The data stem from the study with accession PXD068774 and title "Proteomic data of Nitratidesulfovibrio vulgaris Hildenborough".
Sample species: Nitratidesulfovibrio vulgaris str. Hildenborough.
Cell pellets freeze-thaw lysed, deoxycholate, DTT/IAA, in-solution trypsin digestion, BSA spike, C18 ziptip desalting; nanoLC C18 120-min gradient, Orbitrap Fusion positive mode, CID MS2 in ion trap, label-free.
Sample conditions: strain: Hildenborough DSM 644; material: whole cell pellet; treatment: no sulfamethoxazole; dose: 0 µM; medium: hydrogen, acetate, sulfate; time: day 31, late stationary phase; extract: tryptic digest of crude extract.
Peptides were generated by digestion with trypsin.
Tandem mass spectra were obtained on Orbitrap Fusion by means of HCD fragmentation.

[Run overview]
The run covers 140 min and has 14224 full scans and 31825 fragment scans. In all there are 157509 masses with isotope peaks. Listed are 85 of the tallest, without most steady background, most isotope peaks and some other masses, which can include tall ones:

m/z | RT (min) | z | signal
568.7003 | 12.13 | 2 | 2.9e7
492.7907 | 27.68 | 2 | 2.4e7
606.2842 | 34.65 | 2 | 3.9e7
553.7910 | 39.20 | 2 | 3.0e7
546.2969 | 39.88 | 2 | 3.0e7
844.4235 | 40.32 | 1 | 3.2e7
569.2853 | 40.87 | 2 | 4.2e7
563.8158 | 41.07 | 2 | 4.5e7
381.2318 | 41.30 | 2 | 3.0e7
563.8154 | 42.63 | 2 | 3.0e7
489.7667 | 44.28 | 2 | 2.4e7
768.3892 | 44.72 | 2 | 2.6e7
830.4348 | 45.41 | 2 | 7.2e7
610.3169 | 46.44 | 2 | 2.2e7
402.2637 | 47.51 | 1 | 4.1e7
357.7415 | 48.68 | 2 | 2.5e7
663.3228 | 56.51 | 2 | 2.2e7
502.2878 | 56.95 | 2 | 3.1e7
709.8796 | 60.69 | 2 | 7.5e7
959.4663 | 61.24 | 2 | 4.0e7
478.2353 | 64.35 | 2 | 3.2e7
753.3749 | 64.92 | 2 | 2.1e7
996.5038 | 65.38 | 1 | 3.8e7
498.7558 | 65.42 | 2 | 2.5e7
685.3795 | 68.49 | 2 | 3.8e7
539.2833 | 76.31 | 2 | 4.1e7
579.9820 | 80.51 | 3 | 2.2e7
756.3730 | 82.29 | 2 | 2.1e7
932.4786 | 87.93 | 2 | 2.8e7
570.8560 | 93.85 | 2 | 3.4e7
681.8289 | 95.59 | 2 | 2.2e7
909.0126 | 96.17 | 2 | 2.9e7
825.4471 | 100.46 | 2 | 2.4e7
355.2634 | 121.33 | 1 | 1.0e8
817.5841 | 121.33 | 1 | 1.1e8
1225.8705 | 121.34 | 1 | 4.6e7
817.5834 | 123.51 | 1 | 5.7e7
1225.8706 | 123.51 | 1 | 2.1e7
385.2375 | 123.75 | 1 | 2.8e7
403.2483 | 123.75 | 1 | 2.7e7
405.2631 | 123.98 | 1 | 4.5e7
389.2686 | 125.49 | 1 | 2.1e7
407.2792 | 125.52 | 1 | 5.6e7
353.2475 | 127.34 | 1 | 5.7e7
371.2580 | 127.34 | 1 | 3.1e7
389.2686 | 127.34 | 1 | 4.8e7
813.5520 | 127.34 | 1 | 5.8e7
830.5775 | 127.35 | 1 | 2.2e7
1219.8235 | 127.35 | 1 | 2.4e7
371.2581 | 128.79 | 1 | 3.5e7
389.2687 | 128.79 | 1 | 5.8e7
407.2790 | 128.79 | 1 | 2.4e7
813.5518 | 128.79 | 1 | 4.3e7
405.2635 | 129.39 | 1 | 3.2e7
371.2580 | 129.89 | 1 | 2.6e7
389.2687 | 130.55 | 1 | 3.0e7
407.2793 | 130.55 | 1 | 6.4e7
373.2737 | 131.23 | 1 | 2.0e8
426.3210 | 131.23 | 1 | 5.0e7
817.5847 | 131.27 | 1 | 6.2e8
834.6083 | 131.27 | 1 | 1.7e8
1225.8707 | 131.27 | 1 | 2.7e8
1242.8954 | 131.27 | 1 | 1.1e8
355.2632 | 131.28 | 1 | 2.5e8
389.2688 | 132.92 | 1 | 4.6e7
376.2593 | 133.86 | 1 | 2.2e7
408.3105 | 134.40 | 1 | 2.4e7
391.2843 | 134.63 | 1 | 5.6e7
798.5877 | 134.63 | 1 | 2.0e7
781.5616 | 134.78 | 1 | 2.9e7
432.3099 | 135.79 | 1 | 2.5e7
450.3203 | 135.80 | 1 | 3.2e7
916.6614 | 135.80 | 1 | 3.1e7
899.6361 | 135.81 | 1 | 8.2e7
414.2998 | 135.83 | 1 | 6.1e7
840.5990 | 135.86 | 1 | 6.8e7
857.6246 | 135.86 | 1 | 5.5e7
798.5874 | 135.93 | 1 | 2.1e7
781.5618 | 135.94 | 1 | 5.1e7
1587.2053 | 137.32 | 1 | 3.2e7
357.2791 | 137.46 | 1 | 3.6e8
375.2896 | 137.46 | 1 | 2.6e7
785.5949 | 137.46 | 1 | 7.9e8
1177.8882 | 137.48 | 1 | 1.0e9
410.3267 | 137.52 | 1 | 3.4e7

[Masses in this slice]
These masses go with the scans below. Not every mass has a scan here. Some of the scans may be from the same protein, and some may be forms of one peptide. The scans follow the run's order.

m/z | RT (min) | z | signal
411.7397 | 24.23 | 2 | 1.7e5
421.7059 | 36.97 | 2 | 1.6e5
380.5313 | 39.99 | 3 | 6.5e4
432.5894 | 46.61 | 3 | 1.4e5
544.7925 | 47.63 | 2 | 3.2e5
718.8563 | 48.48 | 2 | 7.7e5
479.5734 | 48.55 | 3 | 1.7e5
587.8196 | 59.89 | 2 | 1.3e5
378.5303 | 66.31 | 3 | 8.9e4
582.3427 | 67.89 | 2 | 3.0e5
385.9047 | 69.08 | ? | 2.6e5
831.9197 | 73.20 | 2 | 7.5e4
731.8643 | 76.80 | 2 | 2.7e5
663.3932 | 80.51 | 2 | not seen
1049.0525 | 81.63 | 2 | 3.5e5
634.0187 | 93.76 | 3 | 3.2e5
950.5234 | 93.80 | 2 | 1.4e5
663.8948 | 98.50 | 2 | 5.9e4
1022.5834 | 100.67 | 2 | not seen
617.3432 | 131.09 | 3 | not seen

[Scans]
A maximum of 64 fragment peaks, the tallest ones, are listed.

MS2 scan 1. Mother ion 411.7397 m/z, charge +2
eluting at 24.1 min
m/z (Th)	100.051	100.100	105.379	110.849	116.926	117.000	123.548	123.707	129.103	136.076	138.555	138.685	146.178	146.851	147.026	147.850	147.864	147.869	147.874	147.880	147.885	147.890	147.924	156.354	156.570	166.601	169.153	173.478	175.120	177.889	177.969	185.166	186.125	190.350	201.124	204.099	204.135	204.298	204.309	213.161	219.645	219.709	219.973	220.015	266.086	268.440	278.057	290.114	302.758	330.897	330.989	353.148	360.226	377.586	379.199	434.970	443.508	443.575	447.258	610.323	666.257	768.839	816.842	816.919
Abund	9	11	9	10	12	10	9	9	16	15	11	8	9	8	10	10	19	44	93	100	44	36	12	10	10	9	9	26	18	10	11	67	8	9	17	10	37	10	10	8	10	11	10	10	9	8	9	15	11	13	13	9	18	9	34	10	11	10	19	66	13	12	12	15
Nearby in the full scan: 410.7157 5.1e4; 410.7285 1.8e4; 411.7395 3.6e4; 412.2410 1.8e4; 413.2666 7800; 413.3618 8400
First choice: IVYSGVGK
Probability correct: 98%
Runners-up: none found
From: Diaminopimelate decarboxylase (lysA-1, Q72BI9)
Labelled peaks: 204.14: y2 +GK, 360.23: y4 +GV, 447.26: y5 +S, 610.32: y6 +Y, 213.16: b2 +IV, 129.10: y1-H2O, 186.13: y2-H2O, 185.17: a2, 136.08: imm(Y)

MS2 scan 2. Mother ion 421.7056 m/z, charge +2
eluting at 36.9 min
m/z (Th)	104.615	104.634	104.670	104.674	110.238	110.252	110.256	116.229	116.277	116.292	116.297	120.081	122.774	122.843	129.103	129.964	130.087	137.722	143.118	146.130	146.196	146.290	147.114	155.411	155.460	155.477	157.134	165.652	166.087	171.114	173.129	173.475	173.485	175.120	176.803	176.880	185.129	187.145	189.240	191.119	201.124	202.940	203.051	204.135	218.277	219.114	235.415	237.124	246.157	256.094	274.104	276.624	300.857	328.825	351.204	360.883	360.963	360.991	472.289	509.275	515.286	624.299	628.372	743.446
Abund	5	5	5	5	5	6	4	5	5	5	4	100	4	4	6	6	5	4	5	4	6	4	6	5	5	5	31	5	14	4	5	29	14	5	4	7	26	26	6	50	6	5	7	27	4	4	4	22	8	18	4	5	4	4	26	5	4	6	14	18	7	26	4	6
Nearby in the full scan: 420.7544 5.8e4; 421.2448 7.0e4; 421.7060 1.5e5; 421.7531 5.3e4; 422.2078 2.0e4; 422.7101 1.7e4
First choice: AFDSAFGK
Probability correct: 98%
Runners-up: none found
From: Diaminopimelate decarboxylase (lysA-1, Q72BI9)
Labelled peaks: 147.11: y1 +K, 204.14: y2 +G, 351.20: y3 +F, 509.28: y5 +SA, 624.30: y6 +D, 219.11: b2 +AF, 129.10: y1-H2O, 130.09: y1-NH3, 191.12: a2, 256.09: internal DSA-H2O, 274.10: internal DSA, 120.08: imm(F)

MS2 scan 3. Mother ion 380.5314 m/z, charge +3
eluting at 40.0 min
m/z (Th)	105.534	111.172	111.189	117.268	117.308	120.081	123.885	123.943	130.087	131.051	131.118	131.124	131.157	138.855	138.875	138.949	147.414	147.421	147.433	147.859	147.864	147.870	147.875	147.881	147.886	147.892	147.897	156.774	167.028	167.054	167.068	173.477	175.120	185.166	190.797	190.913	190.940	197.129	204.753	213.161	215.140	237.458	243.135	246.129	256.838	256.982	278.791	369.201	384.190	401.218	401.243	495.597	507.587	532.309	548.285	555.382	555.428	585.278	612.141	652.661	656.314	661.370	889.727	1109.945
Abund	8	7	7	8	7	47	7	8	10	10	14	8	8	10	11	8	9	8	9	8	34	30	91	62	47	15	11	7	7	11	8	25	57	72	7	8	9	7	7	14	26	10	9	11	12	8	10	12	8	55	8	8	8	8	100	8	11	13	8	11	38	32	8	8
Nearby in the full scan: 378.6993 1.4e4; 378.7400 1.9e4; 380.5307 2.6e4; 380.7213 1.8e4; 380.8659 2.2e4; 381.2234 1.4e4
First choice: LELQASEGHR
Probability correct: 90%
Runners-up: none found
From: Nickel transport protein (DVU_1072, Q72D57)
Labelled peaks: 175.12: y1 +R, 369.20: y3 +GH, 585.28: y5 +SE, 656.31: y6 +A, 243.14: b2 +LE, 215.14: a2

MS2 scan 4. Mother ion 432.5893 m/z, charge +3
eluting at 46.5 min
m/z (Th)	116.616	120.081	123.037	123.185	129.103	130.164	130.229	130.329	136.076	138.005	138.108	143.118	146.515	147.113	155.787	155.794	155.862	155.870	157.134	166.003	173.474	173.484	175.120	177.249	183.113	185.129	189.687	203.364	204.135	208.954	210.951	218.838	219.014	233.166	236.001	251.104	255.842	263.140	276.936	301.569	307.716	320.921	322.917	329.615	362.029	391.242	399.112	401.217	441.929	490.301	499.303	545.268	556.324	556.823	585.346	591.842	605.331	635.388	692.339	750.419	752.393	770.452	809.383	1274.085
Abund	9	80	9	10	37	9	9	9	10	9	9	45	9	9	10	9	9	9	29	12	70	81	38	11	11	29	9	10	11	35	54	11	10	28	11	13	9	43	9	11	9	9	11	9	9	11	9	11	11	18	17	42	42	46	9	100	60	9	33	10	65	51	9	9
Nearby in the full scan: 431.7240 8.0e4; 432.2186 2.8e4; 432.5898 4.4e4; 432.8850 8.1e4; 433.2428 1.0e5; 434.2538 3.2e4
First choice: IANARPTAVNLR
Probability correct: 85%
Runners-up: none found
From: Methylthioribose-1-phosphate isomerase (mtnA, Q72FX9)
Labelled peaks: 175.12: y1 +R, 770.45: y7, 499.30: y9++ +AR, 556.32: y10++ +N, 591.84: y11++ +A, 185.13: b2 +IA, 490.30: y9-H2O++, 157.13: a2, 556.82: y10++ isotope

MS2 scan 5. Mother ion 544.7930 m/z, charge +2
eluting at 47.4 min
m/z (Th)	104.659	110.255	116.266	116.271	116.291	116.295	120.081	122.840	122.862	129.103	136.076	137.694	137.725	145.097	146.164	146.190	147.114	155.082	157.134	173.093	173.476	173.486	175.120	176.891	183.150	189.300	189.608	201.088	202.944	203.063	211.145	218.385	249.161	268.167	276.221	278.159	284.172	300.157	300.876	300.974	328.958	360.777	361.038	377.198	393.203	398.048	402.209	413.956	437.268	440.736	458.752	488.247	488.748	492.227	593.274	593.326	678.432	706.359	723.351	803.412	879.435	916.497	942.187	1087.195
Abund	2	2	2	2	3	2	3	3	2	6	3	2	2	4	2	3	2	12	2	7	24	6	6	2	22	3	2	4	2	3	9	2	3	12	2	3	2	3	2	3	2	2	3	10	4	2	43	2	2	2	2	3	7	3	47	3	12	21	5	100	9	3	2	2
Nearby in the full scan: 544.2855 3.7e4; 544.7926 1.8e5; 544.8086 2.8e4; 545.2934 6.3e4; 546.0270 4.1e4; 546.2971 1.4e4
First choice: ATLPITDAMR
Probability correct: 99%
Runners-up: none found
From: Nickel transport protein (DVU_1072, Q72D57)
Labelled peaks: 175.12: y1 +R, 377.20: y3 +AM, 492.23: y4 +D, 593.27: y5 +T, 706.36: y6 +I, 803.41: y7 +P, 402.21: y7++, 916.50: y8 +L, 458.75: y8++, 173.09: b2 +AT, 393.20: y7-H2O++, 155.08: b2-H2O, 268.17: b3-H2O, 145.10: a2, 183.15: internal LP-CO, 211.15: internal LP

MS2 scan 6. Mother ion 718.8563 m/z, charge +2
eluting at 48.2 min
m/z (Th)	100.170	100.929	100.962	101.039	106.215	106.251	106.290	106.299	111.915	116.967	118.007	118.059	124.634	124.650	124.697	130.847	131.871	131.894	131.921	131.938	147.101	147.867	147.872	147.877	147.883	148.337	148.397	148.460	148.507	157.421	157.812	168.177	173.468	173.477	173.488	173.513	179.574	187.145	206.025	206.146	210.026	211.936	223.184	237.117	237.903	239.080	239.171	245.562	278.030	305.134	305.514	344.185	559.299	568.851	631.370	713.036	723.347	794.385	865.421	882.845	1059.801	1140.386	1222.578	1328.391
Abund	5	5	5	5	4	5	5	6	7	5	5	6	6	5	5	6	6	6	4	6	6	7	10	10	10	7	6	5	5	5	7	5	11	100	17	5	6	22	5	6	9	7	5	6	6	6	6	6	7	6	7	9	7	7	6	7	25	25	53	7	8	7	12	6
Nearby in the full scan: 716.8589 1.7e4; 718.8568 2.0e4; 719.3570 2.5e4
First choice: TIEEVAASMGTTAR
Probability correct: 90%
Runners-up: none found
From: Diaminopimelate decarboxylase (lysA-1, Q72BI9)
Labelled peaks: 723.35: y7, 794.39: y8 +A, 865.42: y9 +A, 1222.58: y12 +EEV, 344.19: b3 +TIE, 187.15: a2

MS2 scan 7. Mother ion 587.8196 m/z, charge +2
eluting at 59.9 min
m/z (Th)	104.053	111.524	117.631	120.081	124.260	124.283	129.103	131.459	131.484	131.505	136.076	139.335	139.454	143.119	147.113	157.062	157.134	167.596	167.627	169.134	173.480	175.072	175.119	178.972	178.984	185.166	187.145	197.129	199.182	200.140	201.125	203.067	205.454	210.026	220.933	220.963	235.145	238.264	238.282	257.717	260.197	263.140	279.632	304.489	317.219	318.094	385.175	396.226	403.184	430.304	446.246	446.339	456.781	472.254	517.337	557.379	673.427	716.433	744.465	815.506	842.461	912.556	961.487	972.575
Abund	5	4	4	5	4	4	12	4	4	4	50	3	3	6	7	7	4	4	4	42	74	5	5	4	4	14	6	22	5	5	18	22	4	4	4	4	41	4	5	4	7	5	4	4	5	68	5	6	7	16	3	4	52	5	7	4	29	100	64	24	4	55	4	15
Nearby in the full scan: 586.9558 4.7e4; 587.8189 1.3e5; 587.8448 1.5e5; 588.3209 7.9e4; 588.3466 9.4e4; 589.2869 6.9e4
First choice: SDDIASGVGLLK
Probability correct: 99%
Runners-up: none found
From: Methylenetetrahydrofolate--tRNA-(uracil-5-)-methyltransferase TrmFO (trmFO, Q729K0)
Labelled peaks: 147.11: y1 +K, 260.20: y2 +L, 430.30: y4 +GL, 673.43: y7 +SGV, 744.47: y8 +A, 972.58: y10 +DI, 203.07: b2 +SD, 318.09: b3 +D, 129.10: y1-H2O, 175.07: a2

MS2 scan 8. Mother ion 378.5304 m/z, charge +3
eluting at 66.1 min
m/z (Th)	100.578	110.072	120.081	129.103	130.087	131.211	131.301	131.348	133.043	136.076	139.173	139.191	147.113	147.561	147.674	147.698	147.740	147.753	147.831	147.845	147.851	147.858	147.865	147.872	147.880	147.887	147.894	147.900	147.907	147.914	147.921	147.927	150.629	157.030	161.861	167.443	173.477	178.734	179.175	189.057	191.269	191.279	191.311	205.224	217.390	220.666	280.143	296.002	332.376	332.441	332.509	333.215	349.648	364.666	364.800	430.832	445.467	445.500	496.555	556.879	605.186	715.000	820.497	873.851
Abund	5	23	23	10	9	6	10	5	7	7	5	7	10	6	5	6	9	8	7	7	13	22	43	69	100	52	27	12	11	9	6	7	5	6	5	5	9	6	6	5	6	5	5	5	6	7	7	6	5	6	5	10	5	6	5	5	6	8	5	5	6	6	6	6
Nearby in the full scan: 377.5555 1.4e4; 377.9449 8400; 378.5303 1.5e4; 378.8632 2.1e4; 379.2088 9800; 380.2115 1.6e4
First choice: AAHLTC[+57.0215]FSVK
Probability correct: 90%
Runners-up: none found
From: Diaminopimelate decarboxylase (lysA-1, Q72BI9)
Labelled peaks: 147.11: y1 +K, 333.22: y3 +SV, 280.14: b3 +AAH, 129.10: y1-H2O, 130.09: y1-NH3, 110.07: imm(H), 120.08: imm(F), 133.04: imm(C(cam))

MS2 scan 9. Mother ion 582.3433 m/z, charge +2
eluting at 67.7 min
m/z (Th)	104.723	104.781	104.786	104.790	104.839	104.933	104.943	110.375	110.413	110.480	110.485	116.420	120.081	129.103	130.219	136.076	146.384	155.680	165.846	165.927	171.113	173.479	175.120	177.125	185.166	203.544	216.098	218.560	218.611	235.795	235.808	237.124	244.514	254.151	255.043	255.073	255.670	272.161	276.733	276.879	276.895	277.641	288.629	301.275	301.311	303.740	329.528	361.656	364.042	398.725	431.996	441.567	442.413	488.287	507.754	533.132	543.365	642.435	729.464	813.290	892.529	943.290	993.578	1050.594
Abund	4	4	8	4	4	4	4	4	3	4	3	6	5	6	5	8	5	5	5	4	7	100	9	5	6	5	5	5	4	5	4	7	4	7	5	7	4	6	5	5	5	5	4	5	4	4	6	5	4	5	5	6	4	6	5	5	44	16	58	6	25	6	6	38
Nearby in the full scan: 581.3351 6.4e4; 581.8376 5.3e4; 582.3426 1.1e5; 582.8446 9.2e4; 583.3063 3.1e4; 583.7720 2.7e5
First choice: IGTYSVALLAR
Probability correct: 99%
Runners-up: none found
From: Methylthioribose-1-phosphate isomerase (mtnA, Q72FX9)
Labelled peaks: 175.12: y1 +R, 543.37: y5, 642.44: y6 +V, 729.46: y7 +S, 892.53: y8 +Y, 993.58: y9 +T, 1050.59: y10 +G, 171.11: b2 +IG, 272.16: b3 +T, 488.29: y9-H2O++, 254.15: b3-H2O, 136.08: imm(Y)

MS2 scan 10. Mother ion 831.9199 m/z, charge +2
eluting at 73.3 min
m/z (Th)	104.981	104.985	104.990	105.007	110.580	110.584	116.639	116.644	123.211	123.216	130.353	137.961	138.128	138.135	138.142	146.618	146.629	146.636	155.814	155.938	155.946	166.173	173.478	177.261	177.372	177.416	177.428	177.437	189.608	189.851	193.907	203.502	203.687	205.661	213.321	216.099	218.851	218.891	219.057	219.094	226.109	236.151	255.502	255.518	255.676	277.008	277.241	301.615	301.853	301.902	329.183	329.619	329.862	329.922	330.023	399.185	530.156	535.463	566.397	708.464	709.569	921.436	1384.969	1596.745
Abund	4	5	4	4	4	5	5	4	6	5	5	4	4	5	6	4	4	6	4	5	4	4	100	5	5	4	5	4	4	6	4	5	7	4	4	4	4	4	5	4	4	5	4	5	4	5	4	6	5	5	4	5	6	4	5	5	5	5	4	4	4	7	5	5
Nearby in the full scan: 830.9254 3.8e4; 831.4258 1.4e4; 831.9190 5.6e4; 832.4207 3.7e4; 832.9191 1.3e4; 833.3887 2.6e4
First choice: TNLSVNLAC[+57.0215]C[+57.0215]LAAAGK
Probability correct: 60%
Runners-up: none found
From: Flagellar synthesis regulator FleN (DVU_3230, Q726C3), if the peptide is right
Labelled peaks: 921.44: y9, 216.10: b2 +TN, 329.18: b3 +L, 399.19: b4-NH3

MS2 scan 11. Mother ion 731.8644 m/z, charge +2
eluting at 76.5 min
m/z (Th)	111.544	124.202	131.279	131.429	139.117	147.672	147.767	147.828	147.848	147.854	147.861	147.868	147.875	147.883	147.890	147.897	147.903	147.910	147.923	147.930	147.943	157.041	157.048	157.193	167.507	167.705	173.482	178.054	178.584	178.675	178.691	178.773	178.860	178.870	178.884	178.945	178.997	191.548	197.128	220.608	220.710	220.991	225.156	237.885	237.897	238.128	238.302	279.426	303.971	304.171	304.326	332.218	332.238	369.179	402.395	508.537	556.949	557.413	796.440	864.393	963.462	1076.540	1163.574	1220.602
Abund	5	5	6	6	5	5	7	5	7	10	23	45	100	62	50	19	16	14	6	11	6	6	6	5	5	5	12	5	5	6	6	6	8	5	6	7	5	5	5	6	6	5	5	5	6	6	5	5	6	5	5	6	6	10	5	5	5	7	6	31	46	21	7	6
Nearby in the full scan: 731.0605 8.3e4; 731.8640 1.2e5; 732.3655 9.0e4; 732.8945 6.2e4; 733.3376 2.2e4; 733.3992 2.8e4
First choice: ELGSIVMEAADATR
Probability correct: 90%
Runners-up: none found
From: Methylenetetrahydrofolate--tRNA-(uracil-5-)-methyltransferase TrmFO (trmFO, Q729K0)
Labelled peaks: 864.39: y8, 963.46: y9 +V, 1076.54: y10 +I, 1163.57: y11 +S, 1220.60: y12 +G, 369.18: b4-H2O

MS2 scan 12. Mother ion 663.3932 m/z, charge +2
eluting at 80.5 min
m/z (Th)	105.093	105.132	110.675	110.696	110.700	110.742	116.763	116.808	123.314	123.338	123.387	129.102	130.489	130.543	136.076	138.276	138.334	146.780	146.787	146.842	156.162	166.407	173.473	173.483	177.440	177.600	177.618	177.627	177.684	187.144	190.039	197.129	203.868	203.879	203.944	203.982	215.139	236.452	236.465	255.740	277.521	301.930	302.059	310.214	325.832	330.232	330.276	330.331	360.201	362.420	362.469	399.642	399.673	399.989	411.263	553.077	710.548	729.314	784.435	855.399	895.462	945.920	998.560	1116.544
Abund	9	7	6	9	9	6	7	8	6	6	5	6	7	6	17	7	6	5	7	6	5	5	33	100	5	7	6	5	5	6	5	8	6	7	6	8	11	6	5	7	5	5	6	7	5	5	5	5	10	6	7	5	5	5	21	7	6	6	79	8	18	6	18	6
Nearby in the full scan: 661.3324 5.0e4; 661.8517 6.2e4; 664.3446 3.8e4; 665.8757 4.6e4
First choice: not identified

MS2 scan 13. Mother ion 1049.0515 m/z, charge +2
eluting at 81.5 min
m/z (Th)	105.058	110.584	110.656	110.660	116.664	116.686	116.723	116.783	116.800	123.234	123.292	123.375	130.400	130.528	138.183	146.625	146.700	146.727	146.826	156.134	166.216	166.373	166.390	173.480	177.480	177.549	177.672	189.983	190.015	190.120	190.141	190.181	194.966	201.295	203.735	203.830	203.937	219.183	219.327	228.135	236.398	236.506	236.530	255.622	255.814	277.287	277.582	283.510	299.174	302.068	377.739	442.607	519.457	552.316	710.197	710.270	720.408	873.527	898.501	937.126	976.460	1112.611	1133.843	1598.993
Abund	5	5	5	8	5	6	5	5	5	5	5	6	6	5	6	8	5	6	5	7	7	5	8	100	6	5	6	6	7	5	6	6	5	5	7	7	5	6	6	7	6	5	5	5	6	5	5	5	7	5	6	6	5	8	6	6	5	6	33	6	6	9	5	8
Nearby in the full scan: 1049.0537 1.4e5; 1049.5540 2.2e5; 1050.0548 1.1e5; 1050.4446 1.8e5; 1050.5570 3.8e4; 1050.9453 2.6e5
First choice: QVAATVQTWDVPAALDGNIK
Probability correct: 60%
Runners-up: none found
From: Flagellar synthesis regulator FleN (DVU_3230, Q726C3), if the peptide is right
Labelled peaks: 898.50: y9, 1112.61: y11 +DV, 228.14: b2 +QV, 299.17: b3 +A, 552.32: b6-H2O

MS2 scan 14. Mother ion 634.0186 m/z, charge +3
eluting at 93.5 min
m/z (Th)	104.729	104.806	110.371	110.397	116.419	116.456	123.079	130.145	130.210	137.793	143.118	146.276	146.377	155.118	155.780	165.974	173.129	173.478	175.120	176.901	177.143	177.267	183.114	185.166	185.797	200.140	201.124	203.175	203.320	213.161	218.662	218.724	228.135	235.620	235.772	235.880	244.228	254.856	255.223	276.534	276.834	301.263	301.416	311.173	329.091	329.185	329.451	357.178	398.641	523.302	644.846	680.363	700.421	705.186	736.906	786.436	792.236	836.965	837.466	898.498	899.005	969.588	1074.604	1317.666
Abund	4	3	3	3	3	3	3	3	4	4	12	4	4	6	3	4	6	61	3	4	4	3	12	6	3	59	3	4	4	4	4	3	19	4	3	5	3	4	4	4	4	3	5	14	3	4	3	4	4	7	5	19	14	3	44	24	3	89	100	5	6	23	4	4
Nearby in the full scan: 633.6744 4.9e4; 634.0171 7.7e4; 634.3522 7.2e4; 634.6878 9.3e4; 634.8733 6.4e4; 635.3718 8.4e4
First choice: NITVIANETRPFLQGAR
Probability correct: 90%
Runners-up: none found
From: Methylthioribose-1-phosphate isomerase (mtnA, Q72FX9)
Labelled peaks: 175.12: y1 +R, 523.30: y9++, 644.85: y11++ +NE, 680.36: y12++ +A, 736.91: y13++ +I, 786.44: y14++ +V, 836.97: y15++ +T, 228.14: b2 +NI, 329.19: b3 +T, 311.17: b3-H2O, 200.14: a2, 173.13: internal TV-CO, 183.11: internal TV-H2O, 185.17: internal VI-CO, 201.12: internal TV, 213.16: internal VI, 837.47: y15++ isotope

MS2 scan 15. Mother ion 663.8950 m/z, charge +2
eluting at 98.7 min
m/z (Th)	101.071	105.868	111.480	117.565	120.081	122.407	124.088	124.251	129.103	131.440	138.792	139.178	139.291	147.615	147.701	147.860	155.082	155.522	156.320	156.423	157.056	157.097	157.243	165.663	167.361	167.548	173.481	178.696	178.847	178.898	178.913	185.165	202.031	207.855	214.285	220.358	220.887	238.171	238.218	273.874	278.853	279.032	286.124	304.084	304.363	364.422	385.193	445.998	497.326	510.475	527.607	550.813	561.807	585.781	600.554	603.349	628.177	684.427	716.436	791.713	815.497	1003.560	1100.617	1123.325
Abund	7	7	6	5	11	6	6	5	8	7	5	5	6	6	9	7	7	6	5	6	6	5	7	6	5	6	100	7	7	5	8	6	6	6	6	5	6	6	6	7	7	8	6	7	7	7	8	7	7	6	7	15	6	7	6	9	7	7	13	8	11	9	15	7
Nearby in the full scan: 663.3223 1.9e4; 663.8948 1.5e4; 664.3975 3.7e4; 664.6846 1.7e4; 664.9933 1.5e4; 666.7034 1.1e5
First choice: LLPGMVLVETVR
Probability correct: 90%
Runners-up: none found
From: Putative signal transduction protein (Dvul_1873, A0A0H3A999)
Labelled peaks: 603.35: y5, 716.44: y6 +L, 815.50: y7 +V, 1003.56: y9 +GM, 1100.62: y10 +P, 550.81: y10++

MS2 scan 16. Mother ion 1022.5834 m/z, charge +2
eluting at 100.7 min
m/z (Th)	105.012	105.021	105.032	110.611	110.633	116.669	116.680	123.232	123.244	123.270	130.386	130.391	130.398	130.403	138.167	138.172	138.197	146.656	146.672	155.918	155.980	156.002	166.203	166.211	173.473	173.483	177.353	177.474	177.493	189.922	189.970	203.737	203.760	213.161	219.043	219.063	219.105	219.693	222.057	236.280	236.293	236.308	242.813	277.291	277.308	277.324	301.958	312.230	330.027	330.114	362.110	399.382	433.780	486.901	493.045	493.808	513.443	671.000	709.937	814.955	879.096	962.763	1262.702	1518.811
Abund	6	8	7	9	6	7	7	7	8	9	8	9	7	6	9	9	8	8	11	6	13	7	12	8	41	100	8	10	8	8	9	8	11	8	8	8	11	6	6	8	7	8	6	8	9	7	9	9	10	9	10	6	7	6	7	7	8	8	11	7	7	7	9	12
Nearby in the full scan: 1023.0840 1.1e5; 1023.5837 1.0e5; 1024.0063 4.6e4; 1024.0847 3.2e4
First choice: LVVLTPEPTSLTDAYALIK
Probability correct: 60%
Runners-up: none found
From: Flagellar synthesis regulator FleN (DVU_3230, Q726C3), if the peptide is right
Labelled peaks: 1518.81: y14, 213.16: b2 +LV, 312.23: b3 +V

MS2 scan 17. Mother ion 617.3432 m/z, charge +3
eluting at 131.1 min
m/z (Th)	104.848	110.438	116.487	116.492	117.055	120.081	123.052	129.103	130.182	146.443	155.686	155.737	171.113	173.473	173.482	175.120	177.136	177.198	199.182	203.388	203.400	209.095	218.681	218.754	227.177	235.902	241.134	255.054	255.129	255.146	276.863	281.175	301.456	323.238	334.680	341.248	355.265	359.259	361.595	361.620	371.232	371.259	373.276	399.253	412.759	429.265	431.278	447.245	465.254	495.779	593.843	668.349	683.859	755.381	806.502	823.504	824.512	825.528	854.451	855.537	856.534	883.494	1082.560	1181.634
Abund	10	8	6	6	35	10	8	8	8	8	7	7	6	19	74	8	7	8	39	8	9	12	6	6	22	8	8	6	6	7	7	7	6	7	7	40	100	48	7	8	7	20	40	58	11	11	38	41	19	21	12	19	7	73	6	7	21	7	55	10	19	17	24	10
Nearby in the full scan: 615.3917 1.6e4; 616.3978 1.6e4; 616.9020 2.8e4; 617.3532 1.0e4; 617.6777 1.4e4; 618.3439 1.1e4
First choice: LLGSLGAGVDIVSGGELHR
Probability correct: 99%
Runners-up: none found
From: Diaminopimelate decarboxylase (lysA-1, Q72BI9)
Labelled peaks: 175.12: y1 +R, 668.35: y6, 334.68: y6++, 755.38: y7 +S, 854.45: y8 +V, 1082.56: y10 +DI, 1181.63: y11 +V, 683.86: y14++ +GAG, 227.18: b2 +LL, 371.23: b4 +GS, 883.49: b10, 199.18: a2

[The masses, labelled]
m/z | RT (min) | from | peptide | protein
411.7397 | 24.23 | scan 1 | IVYSGVGK | lysA-1
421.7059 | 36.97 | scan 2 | AFDSAFGK | lysA-1
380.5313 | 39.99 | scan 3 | LELQASEGHR | Nickel transport protein (Q72D57)
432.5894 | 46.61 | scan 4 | IANARPTAVNLR | mtnA
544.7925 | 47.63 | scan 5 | ATLPITDAMR | Nickel transport protein (Q72D57)
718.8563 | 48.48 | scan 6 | TIEEVAASMGTTAR | lysA-1
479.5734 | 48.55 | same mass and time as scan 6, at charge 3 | TIEEVAASMGTTAR | lysA-1
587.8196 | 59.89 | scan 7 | SDDIASGVGLLK | trmFO
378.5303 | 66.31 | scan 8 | AAHLTC[+57.0215]FSVK | lysA-1
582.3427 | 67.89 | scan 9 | IGTYSVALLAR | mtnA
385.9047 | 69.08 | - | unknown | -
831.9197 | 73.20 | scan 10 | TNLSVNLAC[+57.0215]C[+57.0215]LAAAGK (uncertain) | Flagellar synthesis regulator FleN (Q726C3), if the peptide is right
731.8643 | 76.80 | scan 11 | ELGSIVMEAADATR | trmFO
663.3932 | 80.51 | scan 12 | unknown | -
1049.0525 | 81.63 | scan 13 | QVAATVQTWDVPAALDGNIK (uncertain) | Flagellar synthesis regulator FleN (Q726C3), if the peptide is right
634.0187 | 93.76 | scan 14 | NITVIANETRPFLQGAR | mtnA
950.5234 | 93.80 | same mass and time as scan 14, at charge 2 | NITVIANETRPFLQGAR | mtnA
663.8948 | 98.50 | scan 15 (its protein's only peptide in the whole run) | LLPGMVLVETVR | Putative signal transduction protein (A0A0H3A999) (rests on one peptide)
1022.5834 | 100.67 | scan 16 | LVVLTPEPTSLTDAYALIK (uncertain) | Flagellar synthesis regulator FleN (Q726C3), if the peptide is right
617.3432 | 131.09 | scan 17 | LLGSLGAGVDIVSGGELHR | lysA-1

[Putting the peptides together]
- Scans 1, 2, 6, 8 and 17: 5 peptides of Diaminopimelate decarboxylase (lysA-1, Q72BI9). These scans cover residues 43-60, 70-88, 99-106 and 132-145 of its 412 residues.
- Scans 3 and 5: 2 peptides of Nickel transport protein (DVU_1072, Q72D57). These scans cover residues 86-95 and 103-112 of its 220 residues.
- Scans 4, 9 and 14: 3 peptides of Methylthioribose-1-phosphate isomerase (mtnA, Q72FX9). These scans cover residues 86-97, 184-200 and 250-260 of its 350 residues.
- Scans 7 and 11: 2 peptides of Methylenetetrahydrofolate--tRNA-(uracil-5-)-methyltransferase TrmFO (trmFO, Q729K0). These scans cover residues 64-75 and 80-93 of its 474 residues.